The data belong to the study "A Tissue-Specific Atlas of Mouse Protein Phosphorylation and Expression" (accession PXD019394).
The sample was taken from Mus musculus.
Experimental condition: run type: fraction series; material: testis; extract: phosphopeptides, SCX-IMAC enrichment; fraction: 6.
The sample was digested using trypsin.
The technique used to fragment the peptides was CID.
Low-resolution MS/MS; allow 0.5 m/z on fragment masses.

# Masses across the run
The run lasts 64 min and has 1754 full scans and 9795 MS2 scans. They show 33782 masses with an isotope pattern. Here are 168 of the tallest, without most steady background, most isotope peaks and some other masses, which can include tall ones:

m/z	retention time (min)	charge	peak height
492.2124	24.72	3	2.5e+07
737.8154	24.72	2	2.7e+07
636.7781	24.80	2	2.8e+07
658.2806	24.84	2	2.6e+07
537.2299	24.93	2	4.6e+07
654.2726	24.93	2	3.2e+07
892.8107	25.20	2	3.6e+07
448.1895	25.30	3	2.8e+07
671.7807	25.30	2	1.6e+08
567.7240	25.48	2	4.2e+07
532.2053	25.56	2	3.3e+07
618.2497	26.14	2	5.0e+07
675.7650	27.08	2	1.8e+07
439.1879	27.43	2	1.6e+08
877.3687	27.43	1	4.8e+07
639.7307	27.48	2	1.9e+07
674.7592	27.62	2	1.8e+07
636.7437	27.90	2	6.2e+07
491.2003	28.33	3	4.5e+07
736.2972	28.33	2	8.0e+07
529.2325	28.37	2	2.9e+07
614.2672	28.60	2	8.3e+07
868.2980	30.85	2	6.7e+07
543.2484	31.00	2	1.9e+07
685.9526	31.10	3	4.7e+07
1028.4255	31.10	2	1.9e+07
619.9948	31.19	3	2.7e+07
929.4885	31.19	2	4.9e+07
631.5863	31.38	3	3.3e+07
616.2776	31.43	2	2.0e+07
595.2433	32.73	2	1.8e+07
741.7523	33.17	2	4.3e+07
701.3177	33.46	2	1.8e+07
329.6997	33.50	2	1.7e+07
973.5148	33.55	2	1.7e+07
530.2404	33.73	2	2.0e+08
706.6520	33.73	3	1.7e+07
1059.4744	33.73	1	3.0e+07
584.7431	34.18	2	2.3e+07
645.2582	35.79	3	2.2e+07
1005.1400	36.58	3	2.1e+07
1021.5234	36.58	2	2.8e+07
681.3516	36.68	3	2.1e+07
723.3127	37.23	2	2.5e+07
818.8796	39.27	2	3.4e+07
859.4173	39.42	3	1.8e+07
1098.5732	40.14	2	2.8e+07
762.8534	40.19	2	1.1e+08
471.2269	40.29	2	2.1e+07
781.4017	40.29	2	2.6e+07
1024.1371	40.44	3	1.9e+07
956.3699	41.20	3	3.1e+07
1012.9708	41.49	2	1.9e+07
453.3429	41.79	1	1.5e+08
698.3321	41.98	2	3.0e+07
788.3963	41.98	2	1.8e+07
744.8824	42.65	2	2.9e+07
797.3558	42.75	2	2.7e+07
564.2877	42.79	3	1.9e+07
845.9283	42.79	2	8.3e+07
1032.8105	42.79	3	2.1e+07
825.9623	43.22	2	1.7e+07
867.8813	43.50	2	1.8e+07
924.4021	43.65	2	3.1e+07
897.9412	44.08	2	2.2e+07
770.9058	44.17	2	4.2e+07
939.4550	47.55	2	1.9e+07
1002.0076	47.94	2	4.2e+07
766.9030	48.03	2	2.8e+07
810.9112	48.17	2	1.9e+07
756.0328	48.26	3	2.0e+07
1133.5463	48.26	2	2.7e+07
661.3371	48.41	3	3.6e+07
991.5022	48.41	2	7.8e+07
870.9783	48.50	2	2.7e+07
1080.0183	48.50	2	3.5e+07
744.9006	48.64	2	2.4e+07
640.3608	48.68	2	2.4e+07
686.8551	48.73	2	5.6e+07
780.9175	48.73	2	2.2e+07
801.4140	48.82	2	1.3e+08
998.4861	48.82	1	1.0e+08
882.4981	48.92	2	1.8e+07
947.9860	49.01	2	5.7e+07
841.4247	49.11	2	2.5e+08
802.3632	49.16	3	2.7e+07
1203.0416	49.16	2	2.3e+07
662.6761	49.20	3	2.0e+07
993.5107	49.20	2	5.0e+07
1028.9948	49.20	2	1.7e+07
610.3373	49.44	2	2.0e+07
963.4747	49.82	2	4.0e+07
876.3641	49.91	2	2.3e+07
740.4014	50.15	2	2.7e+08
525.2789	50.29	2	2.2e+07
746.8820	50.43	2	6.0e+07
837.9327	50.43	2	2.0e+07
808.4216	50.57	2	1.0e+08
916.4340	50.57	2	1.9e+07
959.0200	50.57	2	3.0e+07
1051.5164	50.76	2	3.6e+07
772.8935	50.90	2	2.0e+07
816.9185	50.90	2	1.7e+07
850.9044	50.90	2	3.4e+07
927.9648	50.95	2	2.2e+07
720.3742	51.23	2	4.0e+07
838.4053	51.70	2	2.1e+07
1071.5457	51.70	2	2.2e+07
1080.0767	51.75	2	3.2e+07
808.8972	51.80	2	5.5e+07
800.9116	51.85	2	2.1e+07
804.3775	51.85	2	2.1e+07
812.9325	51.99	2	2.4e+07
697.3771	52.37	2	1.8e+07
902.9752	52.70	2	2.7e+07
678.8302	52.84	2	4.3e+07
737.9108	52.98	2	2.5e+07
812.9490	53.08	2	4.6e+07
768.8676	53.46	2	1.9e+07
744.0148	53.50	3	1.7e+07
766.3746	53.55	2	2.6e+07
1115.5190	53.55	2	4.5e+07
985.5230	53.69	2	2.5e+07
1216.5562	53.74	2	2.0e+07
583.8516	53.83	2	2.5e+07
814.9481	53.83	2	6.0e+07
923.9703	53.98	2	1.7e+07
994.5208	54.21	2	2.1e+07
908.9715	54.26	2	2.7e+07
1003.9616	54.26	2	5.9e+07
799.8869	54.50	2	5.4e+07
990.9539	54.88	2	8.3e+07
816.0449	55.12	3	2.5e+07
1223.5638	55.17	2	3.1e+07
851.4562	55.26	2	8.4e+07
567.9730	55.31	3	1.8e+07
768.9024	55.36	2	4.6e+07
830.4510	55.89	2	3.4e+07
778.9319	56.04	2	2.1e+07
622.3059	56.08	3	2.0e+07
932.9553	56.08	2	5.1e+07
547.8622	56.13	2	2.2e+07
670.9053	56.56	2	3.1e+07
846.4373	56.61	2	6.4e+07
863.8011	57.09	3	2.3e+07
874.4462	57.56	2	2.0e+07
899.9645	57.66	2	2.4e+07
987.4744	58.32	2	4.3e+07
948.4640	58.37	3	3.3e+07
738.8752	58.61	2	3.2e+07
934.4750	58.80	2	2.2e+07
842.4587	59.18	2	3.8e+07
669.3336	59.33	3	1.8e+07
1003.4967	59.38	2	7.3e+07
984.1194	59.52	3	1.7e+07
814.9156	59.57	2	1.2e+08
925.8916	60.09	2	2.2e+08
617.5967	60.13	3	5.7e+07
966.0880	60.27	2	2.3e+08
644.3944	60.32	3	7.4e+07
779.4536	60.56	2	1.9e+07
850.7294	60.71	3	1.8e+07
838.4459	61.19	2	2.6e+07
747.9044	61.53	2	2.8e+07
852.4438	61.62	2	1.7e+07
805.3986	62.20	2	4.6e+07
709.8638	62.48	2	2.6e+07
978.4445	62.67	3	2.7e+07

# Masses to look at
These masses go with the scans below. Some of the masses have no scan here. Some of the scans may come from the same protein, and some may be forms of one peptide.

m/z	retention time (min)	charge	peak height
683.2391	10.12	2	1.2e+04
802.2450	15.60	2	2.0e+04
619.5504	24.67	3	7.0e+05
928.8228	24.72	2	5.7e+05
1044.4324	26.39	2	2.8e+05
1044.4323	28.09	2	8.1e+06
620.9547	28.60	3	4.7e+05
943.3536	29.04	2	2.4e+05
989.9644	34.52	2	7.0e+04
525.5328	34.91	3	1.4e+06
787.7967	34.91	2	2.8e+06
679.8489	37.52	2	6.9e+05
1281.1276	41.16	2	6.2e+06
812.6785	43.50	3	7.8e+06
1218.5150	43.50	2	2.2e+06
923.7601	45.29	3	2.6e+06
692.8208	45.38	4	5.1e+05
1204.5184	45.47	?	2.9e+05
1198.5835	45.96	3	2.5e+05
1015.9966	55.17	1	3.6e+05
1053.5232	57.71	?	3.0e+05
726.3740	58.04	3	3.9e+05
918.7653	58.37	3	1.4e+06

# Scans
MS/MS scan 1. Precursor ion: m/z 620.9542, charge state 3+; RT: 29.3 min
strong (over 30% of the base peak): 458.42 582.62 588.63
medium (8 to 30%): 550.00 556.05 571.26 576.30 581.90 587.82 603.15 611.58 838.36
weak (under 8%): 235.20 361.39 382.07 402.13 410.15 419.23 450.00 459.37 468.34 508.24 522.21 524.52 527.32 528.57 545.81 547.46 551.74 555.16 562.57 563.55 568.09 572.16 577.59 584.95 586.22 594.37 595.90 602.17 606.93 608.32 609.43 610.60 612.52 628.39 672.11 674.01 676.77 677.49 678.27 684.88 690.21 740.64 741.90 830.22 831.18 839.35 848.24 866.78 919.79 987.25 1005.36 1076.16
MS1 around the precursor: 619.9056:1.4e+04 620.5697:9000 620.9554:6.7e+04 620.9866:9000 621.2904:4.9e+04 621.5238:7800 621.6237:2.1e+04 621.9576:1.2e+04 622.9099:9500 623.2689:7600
Suggested sequence: TTS(ph)GTASAGPTSRSSGDIK
Chance of being right: 30%
Other possibilities: TTSGT(ph)ASAGPTSRSSGDIK, 10%; TTSGTAS(ph)AGPTSRSSGDIK, 10%; T(ph)TSGTASAGPTSRSSGDIK, 10%
The doubt is over which residue is modified.
Protein: Uncharacterized protein C11orf24 homolog (Q9D8N1), if the peptide is right
Fragment assignments (best match):
y(17)++ 830.22
b(12)++ 550.00
b(13)++ 628.39
a(6) 571.26
prec-H3PO4+++ 588.63

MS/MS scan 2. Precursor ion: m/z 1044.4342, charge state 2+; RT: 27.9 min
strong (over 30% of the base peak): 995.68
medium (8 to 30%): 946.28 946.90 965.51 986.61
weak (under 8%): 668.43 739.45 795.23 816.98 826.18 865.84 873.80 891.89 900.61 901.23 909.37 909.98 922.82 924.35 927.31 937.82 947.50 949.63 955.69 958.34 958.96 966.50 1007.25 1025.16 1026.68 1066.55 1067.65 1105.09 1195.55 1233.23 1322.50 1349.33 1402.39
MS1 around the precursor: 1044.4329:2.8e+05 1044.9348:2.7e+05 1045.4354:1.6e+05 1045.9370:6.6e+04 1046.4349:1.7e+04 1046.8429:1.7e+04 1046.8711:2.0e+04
Suggested sequence: TAS(ph)EGS(ph)EAETPEAPKQPAK
Chance of being right: 75%
Other possibilities: TASEGS(ph)EAET(ph)PEAPKQPAK, 5%
The doubt is over which residue is modified.
Protein: La-related protein 7 (Larp7, Q05CL8)
Fragment assignments (best match):
y(6) 668.43
y(7) 739.45
y(9) 965.51
y(10) 1066.55
y(17)-H3PO4++ 909.37
b(8)-H3PO4 795.23
b(9)-H3PO4 924.35
b(10)-H3PO4 1025.16
b(13)-H3PO4 1322.50
prec-H3PO4++ 995.68
y(9) M+1 966.50
y(10) M+1 1067.65

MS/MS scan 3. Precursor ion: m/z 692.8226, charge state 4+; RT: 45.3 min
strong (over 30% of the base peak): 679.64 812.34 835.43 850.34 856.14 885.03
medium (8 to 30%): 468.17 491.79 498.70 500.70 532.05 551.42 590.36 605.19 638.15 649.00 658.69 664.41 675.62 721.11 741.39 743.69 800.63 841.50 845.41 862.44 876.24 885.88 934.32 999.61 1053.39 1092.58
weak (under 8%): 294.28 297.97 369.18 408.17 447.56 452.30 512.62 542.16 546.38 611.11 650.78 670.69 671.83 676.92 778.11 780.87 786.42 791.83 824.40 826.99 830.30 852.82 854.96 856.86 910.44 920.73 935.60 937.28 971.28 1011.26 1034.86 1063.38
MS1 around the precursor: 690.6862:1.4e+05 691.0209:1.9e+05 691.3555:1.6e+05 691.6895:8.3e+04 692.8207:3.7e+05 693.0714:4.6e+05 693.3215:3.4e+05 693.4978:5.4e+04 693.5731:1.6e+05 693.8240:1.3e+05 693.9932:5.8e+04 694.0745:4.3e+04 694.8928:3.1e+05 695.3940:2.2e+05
Suggested sequence: ALLASTAISTAVDNSGSGDKPSSVSHS(ph)E
Chance of being right: 40%
Other possibilities: ALLASTAISTAVDNSGSGDKPSSVS(ph)HSE, 35%; ALLASTAISTAVDNSGSGDKPSS(ph)VSHSE, 10%; ALLASTAISTAVDNSGSGDKPS(ph)SVSHSE, 5%
The doubt is over which residue is modified.
Protein: MAGE family member A13 (Magea13, Q99PA7)
Fragment assignments (best match):
y(3) 452.30
y(5) 638.15
y(7) 812.34
y(11)++ 605.19
y(12)++ 649.00
y(14)++ 721.11
y(16)++ 835.43
y(17)++ 885.03
y(17)+++ 590.36
y(26)+++ 862.44
b(4) 369.18
b(8) 741.39
y(16)-H3PO4++ 786.42

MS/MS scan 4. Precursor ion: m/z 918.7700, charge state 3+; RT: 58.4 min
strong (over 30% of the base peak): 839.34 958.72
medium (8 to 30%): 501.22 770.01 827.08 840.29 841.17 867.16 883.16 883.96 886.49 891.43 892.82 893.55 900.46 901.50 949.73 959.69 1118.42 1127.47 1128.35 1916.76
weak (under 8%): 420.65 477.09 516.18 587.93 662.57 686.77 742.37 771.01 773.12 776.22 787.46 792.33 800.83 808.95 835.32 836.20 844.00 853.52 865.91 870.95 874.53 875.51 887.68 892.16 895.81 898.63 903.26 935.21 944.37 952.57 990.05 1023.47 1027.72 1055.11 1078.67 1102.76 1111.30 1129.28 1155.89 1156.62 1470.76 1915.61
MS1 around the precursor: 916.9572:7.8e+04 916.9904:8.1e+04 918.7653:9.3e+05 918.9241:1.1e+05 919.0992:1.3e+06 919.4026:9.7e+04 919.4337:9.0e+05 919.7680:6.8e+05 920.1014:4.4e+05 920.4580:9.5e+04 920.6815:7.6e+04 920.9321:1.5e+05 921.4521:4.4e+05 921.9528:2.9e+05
Suggested sequence: S(ph)FSMQDLTLIRDEDALPLQGPDGR
Chance of being right: 60%
Other possibilities: SFS(ph)MQDLTLIRDEDALPLQGPDGR, 40%
The doubt is over which residue is modified.
Protein: Receptor expression-enhancing protein 2 (Reep2, Q8VCD6)
Fragment assignments (best match):
y(5) 501.22
y(7) 742.37
y(8) 839.34
y(9) 952.57
y(10) 1023.47
y(14)++ 770.01
y(16)++ 883.16
b(6) 776.22
b(11)++ 686.77
b(13)++ 808.95
b(16) 1915.61
b(16)++ 958.72
b(19)++ 1127.47
b(15)-H2O++ 892.82
b(19)-H3PO4++ 1078.67
b(16)-H2O++ or b(16)-NH3++ 949.73
b(10)-H3PO4 or b(19)-H2O++ 1118.42
prec-H3PO4+++ 886.49
y(8) M+1 840.29
b(16) M+1 1916.76

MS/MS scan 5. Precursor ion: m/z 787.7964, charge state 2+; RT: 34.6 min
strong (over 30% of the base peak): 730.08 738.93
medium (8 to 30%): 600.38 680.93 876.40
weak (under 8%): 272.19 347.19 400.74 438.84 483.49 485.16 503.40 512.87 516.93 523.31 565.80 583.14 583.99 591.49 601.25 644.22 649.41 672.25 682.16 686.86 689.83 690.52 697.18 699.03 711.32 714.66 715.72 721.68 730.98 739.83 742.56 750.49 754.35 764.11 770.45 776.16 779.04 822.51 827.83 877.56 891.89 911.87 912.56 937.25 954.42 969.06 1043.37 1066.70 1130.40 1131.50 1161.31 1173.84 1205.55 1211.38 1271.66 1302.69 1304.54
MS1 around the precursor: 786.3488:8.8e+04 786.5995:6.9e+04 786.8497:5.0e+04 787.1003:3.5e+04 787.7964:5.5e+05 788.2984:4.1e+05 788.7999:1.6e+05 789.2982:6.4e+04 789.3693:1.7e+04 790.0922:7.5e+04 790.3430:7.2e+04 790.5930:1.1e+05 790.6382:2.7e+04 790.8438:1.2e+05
Suggested sequence: NYS(ph)SS(ph)PPC(cam)HLPR
Chance of being right: 95%
Other possibilities: n/a
Protein: Transcriptional repressor NF-X1 (Nfx1, B1AY10)
Fragment assignments:
y(7) 876.40
y(7)++ 438.84
y(9) 1130.40
y(9)++ 565.80
y(10)++ 649.41
y(9)-H3PO4++ 516.93
y(10)-H3PO4++ 600.38
b(3)-H3PO4 347.19
b(5)-H2O 680.93
b(10)-H3PO4 1205.55
prec-H3PO4++ 738.93
y(7) M+1 877.56
y(9) M+1 1131.50

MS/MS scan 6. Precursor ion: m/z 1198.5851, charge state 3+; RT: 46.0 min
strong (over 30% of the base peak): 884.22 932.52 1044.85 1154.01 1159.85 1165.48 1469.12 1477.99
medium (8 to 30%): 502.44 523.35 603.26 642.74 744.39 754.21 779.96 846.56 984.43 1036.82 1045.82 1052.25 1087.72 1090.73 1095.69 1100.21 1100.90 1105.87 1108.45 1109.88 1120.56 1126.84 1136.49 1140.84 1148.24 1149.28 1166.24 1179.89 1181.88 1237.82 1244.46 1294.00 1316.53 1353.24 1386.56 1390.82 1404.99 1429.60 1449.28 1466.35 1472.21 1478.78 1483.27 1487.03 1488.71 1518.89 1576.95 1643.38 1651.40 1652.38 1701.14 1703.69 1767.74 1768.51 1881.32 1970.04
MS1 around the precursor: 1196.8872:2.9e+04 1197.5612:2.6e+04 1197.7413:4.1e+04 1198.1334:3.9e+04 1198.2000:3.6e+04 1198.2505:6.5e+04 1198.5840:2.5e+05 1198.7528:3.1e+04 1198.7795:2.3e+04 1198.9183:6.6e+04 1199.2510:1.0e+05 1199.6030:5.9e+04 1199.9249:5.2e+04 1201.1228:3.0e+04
Suggested sequence: T(ph)ASTPTPPQTGGSLEPQPN(deam)GESPQVAVIIRPDDR
Chance of being right: 60%
Other possibilities: TAST(ph)PTPPQTGGSLEPQPNGESPQVAVIIRPDDR selected as M+1, 10%; TAS(ph)TPTPPQTGGSLEPQPNGESPQVAVIIRPDDR selected as M+1, 5%
Protein: Eukaryotic translation initiation factor 4 gamma 1 (Eif4g1, Q6NZJ6), if the peptide is right
Fragment assignments (best match):
y(4) 502.44
y(10) 1154.01
y(17)++ 932.52
y(19)++ 1044.85
y(20)++ 1109.88
y(27)++ 1429.60
y(28)++ 1477.99
y(30)+++ 1052.25
b(29)++ 1469.12
b(15)-NH3 1488.71
b(23)-H2O++ 1148.24
y(16)++ or y(7) 884.22
b(22)++ or b(23)-H3PO4++ 1108.45

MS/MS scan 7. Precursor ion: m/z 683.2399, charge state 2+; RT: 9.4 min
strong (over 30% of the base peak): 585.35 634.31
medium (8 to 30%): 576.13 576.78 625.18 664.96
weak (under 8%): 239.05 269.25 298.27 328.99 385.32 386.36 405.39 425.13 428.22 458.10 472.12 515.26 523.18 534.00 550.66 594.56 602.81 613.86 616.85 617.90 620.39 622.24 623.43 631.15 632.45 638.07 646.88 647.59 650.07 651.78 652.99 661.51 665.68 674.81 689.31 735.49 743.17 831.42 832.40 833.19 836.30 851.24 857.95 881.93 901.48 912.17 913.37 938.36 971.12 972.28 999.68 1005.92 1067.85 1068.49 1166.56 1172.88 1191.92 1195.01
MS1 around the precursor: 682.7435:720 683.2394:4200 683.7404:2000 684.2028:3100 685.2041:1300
Suggested sequence: KAS(ph)S(ph)SDDEGGPR
Chance of being right: 55%
Other possibilities: KAS(ph)SS(ph)DDEGGPR, 40%
The doubt is over which residue is modified.
Protein: A-kinase anchor protein 12 (Akap12, Q9WTQ5)
Fragment assignments (best match):
y(4) 386.36
y(5) 515.26
y(8) 832.40
y(10) 1166.56
b(7) 851.24
y(9)-H3PO4 901.48
y(10)-H3PO4 1068.49
b(3)-H3PO4 269.25
b(5)-H3PO4 523.18
b(6)-H3PO4 638.07
prec-H3PO4++ 634.31

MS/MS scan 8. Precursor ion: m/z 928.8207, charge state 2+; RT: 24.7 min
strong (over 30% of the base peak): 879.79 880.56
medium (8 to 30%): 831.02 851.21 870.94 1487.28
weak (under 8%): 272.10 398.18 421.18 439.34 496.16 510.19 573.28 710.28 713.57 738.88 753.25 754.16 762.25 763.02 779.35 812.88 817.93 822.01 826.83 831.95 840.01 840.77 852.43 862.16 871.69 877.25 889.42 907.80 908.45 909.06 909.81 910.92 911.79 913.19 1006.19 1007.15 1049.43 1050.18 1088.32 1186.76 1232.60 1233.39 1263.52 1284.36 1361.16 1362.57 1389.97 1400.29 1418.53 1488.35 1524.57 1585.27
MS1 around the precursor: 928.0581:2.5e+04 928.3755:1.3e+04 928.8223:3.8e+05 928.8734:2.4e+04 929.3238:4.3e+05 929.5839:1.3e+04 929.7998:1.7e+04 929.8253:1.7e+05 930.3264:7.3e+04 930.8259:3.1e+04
Suggested sequence: GEEQEHS(ph)EPEEGS(ph)PR
Chance of being right: 99%
Other possibilities: n/a
Protein: G patch domain-containing protein 8 (Gpatch8, A2A6A1)
Fragment assignments:
y(2) 272.10
y(7) 851.21
y(10) 1284.36
b(6) 710.28
b(8) 1006.19
b(12) 1418.53
y(4)-H3PO4 398.18
y(7)-H3PO4 753.25
y(12)-H2O++ 762.25
y(13)-H2O++ 826.83
b(13)-H3PO4 1487.28
prec-H3PO4++ 879.79
b(8) M+1 1007.15
b(13)-H3PO4 M+1 1488.35

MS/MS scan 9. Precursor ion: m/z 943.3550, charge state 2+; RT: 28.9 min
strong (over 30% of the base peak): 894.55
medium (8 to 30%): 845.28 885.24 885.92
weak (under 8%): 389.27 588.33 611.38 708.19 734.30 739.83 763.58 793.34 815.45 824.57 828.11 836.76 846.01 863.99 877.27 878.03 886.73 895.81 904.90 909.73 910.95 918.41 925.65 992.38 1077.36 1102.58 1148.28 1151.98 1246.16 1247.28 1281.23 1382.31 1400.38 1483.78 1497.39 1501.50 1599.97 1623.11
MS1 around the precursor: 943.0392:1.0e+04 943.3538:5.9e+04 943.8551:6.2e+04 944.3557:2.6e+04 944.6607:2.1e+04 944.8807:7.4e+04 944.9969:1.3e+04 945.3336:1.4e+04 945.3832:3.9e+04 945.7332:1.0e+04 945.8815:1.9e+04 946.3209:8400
Suggested sequence: SAKDS(ph)ASS(ph)EEETDLEK
Chance of being right: 45%
Other possibilities: SAKDS(ph)AS(ph)SEEETDLEK, 30%; SAKDSAS(ph)S(ph)EEETDLEK, 10%
The doubt is over which residue is modified.
Protein: ESF1 homolog (Esf1, Q3V1V3)
Fragment assignments (best match):
y(8) 992.38
y(7)-H2O 845.28
y(13)-H3PO4 1501.50
prec-H3PO4++ 894.55

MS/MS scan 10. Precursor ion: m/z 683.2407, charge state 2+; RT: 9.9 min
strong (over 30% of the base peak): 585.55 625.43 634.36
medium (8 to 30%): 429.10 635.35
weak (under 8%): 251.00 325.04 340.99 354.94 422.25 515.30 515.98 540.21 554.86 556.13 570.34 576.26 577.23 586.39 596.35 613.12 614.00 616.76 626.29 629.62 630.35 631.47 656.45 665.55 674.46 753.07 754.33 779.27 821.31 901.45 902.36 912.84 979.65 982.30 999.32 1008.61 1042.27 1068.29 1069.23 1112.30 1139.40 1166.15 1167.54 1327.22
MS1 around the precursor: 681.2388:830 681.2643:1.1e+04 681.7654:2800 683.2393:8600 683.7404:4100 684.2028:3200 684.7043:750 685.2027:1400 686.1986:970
Suggested sequence: KAS(ph)SS(ph)DDEGGPR
Chance of being right: 50%
Other possibilities: KAS(ph)S(ph)SDDEGGPR, 35%; KASS(ph)S(ph)DDEGGPR, 10%
The doubt is over which residue is modified.
Protein: A-kinase anchor protein 12 (Akap12, Q9WTQ5)
Fragment assignments (best match):
y(6) 630.35
y(9) 999.32
y(9)-H3PO4 901.45
y(10)-H3PO4 1068.29
y(11)-H3PO4 1139.40
b(7)-H3PO4 753.07
prec-H3PO4++ 634.36
prec-H2O++ 674.46
y(6) M+1 631.47
y(10)-H3PO4 M+1 1069.23

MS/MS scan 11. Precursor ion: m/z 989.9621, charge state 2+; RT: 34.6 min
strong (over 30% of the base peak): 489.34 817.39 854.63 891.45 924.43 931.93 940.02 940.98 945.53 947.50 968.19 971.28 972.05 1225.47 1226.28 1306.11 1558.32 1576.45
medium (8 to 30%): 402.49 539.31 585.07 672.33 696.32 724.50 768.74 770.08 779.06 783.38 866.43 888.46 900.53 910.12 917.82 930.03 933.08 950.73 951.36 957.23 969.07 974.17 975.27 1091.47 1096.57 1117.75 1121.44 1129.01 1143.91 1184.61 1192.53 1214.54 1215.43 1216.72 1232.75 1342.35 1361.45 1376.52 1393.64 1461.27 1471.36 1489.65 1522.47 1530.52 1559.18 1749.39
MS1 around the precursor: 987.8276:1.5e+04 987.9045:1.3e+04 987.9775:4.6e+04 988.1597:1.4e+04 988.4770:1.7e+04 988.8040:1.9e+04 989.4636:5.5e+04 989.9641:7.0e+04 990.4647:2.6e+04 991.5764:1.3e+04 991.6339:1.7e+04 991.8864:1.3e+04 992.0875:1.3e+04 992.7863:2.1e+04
Suggested sequence: DALGVESNTVSC(cam)QQSPASK selected as M+1
Chance of being right: 99%
Other possibilities: n/a
Protein: Serine/threonine-protein kinase WNK3 (Wnk3, Q80XP9)
Fragment assignments:
y(5) 489.34
y(10) 1091.47
y(11) 1192.53
y(13) 1393.64
y(14) 1522.47
y(18)++ 931.93
b(6) 585.07
b(7) 672.33
b(13) 1361.45
b(14) 1489.65
b(15) 1576.45
y(9)-NH3 975.27
y(13)-NH3 1376.52

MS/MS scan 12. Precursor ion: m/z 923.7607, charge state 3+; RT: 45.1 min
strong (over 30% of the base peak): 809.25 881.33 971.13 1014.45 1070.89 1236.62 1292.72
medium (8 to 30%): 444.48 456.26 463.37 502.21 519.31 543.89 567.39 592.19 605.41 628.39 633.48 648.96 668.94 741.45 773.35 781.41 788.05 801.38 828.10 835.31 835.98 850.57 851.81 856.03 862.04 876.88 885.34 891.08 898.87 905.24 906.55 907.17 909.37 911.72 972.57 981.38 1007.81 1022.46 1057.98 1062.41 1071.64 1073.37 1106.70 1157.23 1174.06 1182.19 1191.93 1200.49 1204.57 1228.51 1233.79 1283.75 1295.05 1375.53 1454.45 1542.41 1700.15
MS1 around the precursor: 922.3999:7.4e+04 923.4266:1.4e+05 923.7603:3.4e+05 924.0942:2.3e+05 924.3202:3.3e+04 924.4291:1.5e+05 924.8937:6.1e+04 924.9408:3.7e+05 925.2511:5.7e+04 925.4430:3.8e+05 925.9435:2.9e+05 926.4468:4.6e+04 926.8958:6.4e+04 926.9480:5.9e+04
Suggested sequence: ALLASTAISTAVDNSGSGDKPSSVS(ph)HSE selected as M+1
Chance of being right: 25%
Other possibilities: ALLASTAISTAVDNSGSGDKPS(ph)SVSHSE selected as M+1, 25%; ALLASTAISTAVDNSGSGDKPSS(ph)VSHSE selected as M+1, 25%; ALLASTAISTAVDNSGSGDKPSSVSHS(ph)E selected as M+1, 20%
The doubt is over which residue is modified.
Protein: MAGE family member A13 (Magea13, Q99PA7)
Fragment assignments (best match):
y(8) 909.37
y(11)++ 605.41
y(12)++ 648.96
y(16)++ 835.31
y(17)++ 885.34
y(19)++ 971.13
y(20)++ 1014.45
y(21)++ 1070.89
y(23)++ 1157.23
y(24)++ 1200.49
y(26)++ 1292.72
b(5) 456.26
b(7) 628.39
b(8) 741.45
b(18)++ 809.25
b(22)++ 1022.46
y(26)-H2O++ 1283.75
a(11) 972.57
y(9)++ or y(15)+++ 519.31
y(22)++ or b(24)-H2O++ 1106.70
prec-H3PO4+++ 891.08

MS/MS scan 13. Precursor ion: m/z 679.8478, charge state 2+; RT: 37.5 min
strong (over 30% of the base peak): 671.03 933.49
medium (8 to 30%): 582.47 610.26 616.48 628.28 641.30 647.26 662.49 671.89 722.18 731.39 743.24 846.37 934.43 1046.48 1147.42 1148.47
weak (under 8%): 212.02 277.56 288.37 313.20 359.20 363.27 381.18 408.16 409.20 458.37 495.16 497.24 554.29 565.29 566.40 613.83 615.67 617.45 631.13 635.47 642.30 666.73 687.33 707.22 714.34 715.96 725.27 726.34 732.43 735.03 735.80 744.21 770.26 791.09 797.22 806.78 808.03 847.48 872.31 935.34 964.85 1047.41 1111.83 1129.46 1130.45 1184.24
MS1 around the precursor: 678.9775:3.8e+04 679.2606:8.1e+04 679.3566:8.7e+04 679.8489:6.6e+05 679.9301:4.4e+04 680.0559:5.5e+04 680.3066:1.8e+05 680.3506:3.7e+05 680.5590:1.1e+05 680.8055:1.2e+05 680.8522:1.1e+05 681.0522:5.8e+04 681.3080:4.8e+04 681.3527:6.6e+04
Suggested sequence: PNTLSDDGTVALR
Chance of being right: 99%
Other possibilities: n/a
Protein: Prolyl endopeptidase (Prep, Q9QUR6)
Fragment assignments:
y(2) 288.37
y(3) 359.20
y(4) 458.37
y(6) 616.48
y(7) 731.39
y(8) 846.37
y(9) 933.49
y(10) 1046.48
y(11) 1147.42
b(2) 212.02
b(3) 313.20
b(6) 628.28
b(7) 743.24
y(7)-NH3 714.34
y(11)-NH3 1130.45
b(4)-H2O 408.16
b(4)-NH3 409.20
b(5)-H2O 495.16
b(6)-H2O 610.26
b(7)-H2O 725.27
b(7)-NH3 726.34
prec-H2O++ 671.03
y(6) M+1 617.45
y(7) M+1 732.43
y(8) M+1 847.48
y(9) M+1 934.43
y(10) M+1 1047.41
y(11) M+1 1148.47

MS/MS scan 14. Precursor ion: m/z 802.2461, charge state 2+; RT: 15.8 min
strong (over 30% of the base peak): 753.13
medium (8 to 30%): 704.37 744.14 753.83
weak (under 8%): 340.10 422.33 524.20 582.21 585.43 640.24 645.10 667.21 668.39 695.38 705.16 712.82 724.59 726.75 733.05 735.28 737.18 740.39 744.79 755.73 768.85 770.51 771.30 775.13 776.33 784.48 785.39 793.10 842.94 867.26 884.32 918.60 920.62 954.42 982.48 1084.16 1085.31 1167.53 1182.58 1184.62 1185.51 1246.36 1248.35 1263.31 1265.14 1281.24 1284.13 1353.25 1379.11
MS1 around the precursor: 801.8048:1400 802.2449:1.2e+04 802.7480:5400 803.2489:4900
Suggested sequence: SHDS(ph)DDS(ph)DYTSSK
Chance of being right: 85%
Other possibilities: S(ph)HDSDDS(ph)DYTSSK, 10%
The doubt is over which residue is modified.
Protein: G patch domain-containing protein 8 (Gpatch8, A2A6A1)
Fragment assignments (best match):
y(4) 422.33
y(7) 867.26
y(11)-H3PO4 1281.24
b(5)-H3PO4 524.20
b(10)-H2O 1265.14
prec-H3PO4++ 753.13

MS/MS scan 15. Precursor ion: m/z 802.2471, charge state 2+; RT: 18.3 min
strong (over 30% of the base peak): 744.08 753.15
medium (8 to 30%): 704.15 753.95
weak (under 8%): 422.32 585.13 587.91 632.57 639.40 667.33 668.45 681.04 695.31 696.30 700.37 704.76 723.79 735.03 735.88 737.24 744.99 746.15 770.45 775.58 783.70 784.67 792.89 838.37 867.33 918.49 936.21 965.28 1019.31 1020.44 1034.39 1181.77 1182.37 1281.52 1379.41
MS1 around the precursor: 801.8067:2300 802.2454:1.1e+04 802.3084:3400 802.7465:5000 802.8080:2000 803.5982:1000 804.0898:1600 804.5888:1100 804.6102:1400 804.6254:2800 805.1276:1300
Suggested sequence: SHDS(ph)DDS(ph)DYTSSK
Chance of being right: 90%
Other possibilities: S(ph)HDSDDS(ph)DYTSSK, 10%
The doubt is over which residue is modified.
Protein: G patch domain-containing protein 8 (Gpatch8, A2A6A1)
Fragment assignments (best match):
y(4) 422.32
y(5) 585.13
y(7) 867.33
y(11) 1379.41
b(6) 737.24
b(8) 1019.31
b(9) 1182.37
y(11)-H3PO4 1281.52
prec-H3PO4++ 753.15
b(8) M+1 1020.44

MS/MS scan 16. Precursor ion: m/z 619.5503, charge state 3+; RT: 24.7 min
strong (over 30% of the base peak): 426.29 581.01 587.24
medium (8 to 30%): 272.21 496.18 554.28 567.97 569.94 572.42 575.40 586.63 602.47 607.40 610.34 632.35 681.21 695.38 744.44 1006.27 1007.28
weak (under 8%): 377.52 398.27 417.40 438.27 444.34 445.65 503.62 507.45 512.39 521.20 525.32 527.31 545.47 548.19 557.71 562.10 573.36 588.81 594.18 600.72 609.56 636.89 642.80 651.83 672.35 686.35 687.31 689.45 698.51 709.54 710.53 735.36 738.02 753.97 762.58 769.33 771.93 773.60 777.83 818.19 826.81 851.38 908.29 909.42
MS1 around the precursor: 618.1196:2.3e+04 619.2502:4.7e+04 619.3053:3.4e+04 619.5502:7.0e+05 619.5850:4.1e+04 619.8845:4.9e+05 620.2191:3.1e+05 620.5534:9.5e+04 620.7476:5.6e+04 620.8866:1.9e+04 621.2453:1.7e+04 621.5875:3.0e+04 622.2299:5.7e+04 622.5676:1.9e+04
Suggested sequence: GEEQEHS(ph)EPEEGS(ph)PR
Chance of being right: 99%
Other possibilities: n/a
Protein: G patch domain-containing protein 8 (Gpatch8, A2A6A1)
Fragment assignments:
y(2) 272.21
y(4) 496.18
y(7)++ 426.29
y(10)++ 642.80
b(8) 1006.27
b(11)++ 681.21
y(4)-H3PO4 398.27
y(5)-H3PO4 527.31
b(8)-H3PO4 908.29
b(11)-H3PO4++ 632.35
b(13)-H3PO4++ 744.44
b(10)-H3PO4++ or y(14)-H3PO4+++ 567.97
prec-H3PO4+++ 587.24
b(8)-H3PO4 M+1 909.42
b(8) M+1 1007.28

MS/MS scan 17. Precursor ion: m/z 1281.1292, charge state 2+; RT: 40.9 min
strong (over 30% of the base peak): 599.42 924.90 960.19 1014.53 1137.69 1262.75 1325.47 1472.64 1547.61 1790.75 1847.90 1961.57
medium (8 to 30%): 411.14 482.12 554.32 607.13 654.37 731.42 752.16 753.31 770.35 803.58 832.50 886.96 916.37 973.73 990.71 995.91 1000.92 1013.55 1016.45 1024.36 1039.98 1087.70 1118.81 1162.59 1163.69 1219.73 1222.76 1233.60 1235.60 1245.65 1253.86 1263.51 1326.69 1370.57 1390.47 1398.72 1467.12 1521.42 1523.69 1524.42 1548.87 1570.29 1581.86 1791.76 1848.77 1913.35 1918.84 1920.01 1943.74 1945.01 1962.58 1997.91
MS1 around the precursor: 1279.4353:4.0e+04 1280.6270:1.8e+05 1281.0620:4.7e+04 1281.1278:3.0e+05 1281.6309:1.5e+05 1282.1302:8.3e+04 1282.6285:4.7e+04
Suggested sequence: KIEIDNGDELTADFLYDEVHPK
Chance of being right: 60%
Other possibilities: n/a
Protein: Twinfilin-1 (Twf1, Q91YR1), if the peptide is right
Fragment assignments:
y(10) 1262.75
y(13) 1547.61
y(16)++ 924.90
b(5) 599.42
b(7) 770.35
b(9) 1014.53
b(7)-H2O 752.16

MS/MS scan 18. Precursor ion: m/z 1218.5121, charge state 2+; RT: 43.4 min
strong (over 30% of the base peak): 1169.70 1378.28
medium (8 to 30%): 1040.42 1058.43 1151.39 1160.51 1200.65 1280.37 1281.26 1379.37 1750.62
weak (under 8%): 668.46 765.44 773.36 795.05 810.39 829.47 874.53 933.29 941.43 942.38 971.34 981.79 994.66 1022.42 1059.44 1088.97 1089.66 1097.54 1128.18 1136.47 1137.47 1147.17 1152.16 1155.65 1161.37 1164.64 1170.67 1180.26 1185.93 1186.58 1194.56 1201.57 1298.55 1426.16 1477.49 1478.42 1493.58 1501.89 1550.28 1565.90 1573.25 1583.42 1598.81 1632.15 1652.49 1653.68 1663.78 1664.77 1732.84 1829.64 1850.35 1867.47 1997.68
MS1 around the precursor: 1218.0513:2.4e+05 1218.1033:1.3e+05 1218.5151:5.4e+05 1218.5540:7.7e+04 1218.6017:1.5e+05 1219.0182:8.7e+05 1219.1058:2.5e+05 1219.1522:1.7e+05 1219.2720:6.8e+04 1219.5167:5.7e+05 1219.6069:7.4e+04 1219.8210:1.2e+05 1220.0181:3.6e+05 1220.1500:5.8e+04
Suggested sequence: GSDDVLVSGEVPEC(cam)EVGHMS(ph)PR
Chance of being right: 99%
Other possibilities: n/a
Protein: Biorientation of chromosomes in cell division protein 1-like 1 (Bod1l, E9Q6J5)
Fragment assignments:
y(10) 1281.26
y(11) 1378.28
y(12) 1477.49
y(15) 1750.62
y(17)++ 981.79
y(19)++ 1088.97
b(8) 773.36
b(11) 1058.43
b(12) 1155.65
b(19) 1997.68
y(7)-H3PO4 765.44
y(11)-H3PO4 1280.37
y(15)-H3PO4 1652.49
y(20)-H3PO4++ 1097.54
b(10)-H2O 941.43
b(11)-H2O 1040.42
b(12)-H2O 1137.47
prec-H3PO4++ 1169.70
b(10)-H2O M+1 942.38
b(11) M+1 1059.44
y(11) M+1 1379.37
y(12) M+1 1478.42
y(15)-H3PO4 M+1 1653.68

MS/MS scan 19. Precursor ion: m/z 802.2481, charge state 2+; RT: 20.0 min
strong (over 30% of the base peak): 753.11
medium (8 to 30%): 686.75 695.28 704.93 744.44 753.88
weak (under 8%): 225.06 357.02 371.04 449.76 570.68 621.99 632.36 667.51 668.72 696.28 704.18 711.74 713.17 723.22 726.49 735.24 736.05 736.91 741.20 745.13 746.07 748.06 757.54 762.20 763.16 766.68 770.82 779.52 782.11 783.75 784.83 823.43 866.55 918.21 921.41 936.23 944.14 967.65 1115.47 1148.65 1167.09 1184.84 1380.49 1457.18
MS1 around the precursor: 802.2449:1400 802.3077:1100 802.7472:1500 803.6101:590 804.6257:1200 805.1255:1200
Suggested sequence: SHDS(ph)DDSDYTS(ph)SK
Chance of being right: 15%
Other possibilities: SHDS(ph)DDSDYTSS(ph)K, 15%; SHDS(ph)DDSDYT(ph)SSK, 10%; S(ph)HDSDDSDYTSS(ph)K, 10%
The doubt is over which residue is modified.
Protein: G patch domain-containing protein 8 (Gpatch8, A2A6A1), if the peptide is right
Fragment assignments (best match):
b(2) 225.06
y(6)-H2O 762.20
y(6)-NH3 763.16
b(8)-H2O 921.41
prec-H3PO4++ 753.11

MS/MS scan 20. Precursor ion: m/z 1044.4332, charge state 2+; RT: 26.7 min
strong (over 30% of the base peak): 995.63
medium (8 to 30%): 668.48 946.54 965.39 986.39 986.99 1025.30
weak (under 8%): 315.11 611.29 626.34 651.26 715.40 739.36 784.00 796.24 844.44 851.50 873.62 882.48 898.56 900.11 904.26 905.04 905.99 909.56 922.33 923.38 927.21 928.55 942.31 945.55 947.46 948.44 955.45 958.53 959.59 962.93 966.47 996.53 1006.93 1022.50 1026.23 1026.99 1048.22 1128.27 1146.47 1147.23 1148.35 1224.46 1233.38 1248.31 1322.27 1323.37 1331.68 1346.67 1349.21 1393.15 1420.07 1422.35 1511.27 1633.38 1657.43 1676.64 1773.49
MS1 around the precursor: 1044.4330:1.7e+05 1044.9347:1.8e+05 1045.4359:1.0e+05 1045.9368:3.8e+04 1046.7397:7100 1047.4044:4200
Suggested sequence: TAS(ph)EGSEAET(ph)PEAPKQPAK
Chance of being right: 75%
Other possibilities: TASEGS(ph)EAET(ph)PEAPKQPAK, 20%
The doubt is over which residue is modified.
Protein: La-related protein 7 (Larp7, Q05CL8)
Fragment assignments (best match):
y(6) 668.48
y(7) 739.36
y(9) 965.39
y(10) 1146.47
y(17)++ 958.53
b(9) 942.31
b(12) 1349.21
y(6)-NH3 651.26
y(8)-NH3 851.50
y(17)-H3PO4++ 909.56
b(9)-H3PO4 844.44
b(10)-H3PO4 1025.30
b(13)-H3PO4 1322.27
prec-H3PO4++ 995.63
y(9) M+1 966.47
b(10)-H3PO4 M+1 1026.23
b(13)-H3PO4 M+1 1323.37

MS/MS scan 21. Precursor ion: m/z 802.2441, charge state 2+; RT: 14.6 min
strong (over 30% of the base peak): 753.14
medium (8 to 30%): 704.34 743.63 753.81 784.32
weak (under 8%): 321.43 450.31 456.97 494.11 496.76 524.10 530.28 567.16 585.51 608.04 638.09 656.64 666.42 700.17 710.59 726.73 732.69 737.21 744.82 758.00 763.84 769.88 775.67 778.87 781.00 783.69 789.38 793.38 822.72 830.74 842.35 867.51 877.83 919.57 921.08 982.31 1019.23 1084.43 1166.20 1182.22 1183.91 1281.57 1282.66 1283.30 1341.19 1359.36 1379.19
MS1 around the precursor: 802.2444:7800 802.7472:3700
The same precursor as scan 15, but 4 min earlier. Recurring here: scan 15's b(6), b(8) and b(9).
Suggested sequence: SHDS(ph)DDS(ph)DYTSSK
Chance of being right: 70%
Other possibilities: S(ph)HDSDDS(ph)DYTSSK, 25%
The doubt is over which residue is modified.
Protein: G patch domain-containing protein 8 (Gpatch8, A2A6A1)
Fragment assignments (best match):
y(6) 700.17
y(8) 982.31
b(6) 737.21
b(8) 1019.23
b(9) 1182.22
b(10) 1283.30
y(5)-H2O 567.16
b(5)-H3PO4 524.10
b(12)-H3PO4 1359.36
prec-H3PO4++ 753.14

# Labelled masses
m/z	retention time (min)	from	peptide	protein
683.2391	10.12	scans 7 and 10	KAS(ph)S(ph)SDDEGGPR (site uncertain)	Akap12
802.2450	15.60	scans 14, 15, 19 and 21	SHDS(ph)DDS(ph)DYTSSK (site uncertain)	Gpatch8
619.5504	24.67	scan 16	GEEQEHS(ph)EPEEGS(ph)PR	Gpatch8
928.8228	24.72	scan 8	GEEQEHS(ph)EPEEGS(ph)PR	Gpatch8
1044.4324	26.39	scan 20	TAS(ph)EGSEAET(ph)PEAPKQPAK (site uncertain)	Larp7
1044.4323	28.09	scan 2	TAS(ph)EGS(ph)EAETPEAPKQPAK (site uncertain)	Larp7
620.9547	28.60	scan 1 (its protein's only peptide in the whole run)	TTS(ph)GTASAGPTSRSSGDIK (only a guess)	Uncharacterized protein C11orf24 homolog (Q9D8N1), if the peptide is right (rests on one peptide)
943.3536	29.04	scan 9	SAKDS(ph)ASS(ph)EEETDLEK (site uncertain)	Esf1
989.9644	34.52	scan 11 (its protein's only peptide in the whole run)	DALGVESNTVSC(cam)QQSPASK selected as M+1	Wnk3 (rests on one peptide)
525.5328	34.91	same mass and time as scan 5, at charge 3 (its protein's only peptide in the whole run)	NYS(ph)SS(ph)PPC(cam)HLPR	Nfx1 (rests on one peptide)
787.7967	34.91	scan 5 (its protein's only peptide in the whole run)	NYS(ph)SS(ph)PPC(cam)HLPR	Nfx1 (rests on one peptide)
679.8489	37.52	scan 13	PNTLSDDGTVALR	Prep
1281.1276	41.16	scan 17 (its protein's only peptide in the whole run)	KIEIDNGDELTADFLYDEVHPK (uncertain)	Twf1, if the peptide is right (rests on one peptide)
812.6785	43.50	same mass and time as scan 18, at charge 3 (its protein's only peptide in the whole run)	GSDDVLVSGEVPEC(cam)EVGHMS(ph)PR	Bod1l (rests on one peptide)
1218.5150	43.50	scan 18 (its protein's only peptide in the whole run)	GSDDVLVSGEVPEC(cam)EVGHMS(ph)PR	Bod1l (rests on one peptide)
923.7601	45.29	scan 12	ALLASTAISTAVDNSGSGDKPSSVS(ph)HSE selected as M+1 (site uncertain)	Magea13
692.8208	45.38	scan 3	ALLASTAISTAVDNSGSGDKPSSVSHS(ph)E (site uncertain)	Magea13
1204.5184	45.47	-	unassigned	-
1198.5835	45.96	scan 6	T(ph)ASTPTPPQTGGSLEPQPN(deam)GESPQVAVIIRPDDR (uncertain)	Eif4g1, if the peptide is right
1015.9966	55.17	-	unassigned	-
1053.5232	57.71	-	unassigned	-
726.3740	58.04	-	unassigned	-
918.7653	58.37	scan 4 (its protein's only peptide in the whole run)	S(ph)FSMQDLTLIRDEDALPLQGPDGR (site uncertain)	Reep2 (rests on one peptide)

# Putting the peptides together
- Scans 8, 14, 15, 16 and 21: 2 peptides of G patch domain-containing protein 8 (Gpatch8, A2A6A1). These scans cover residues 912-924 and 1173-1187 of its 1505 residues. Scan 19 may belong here too.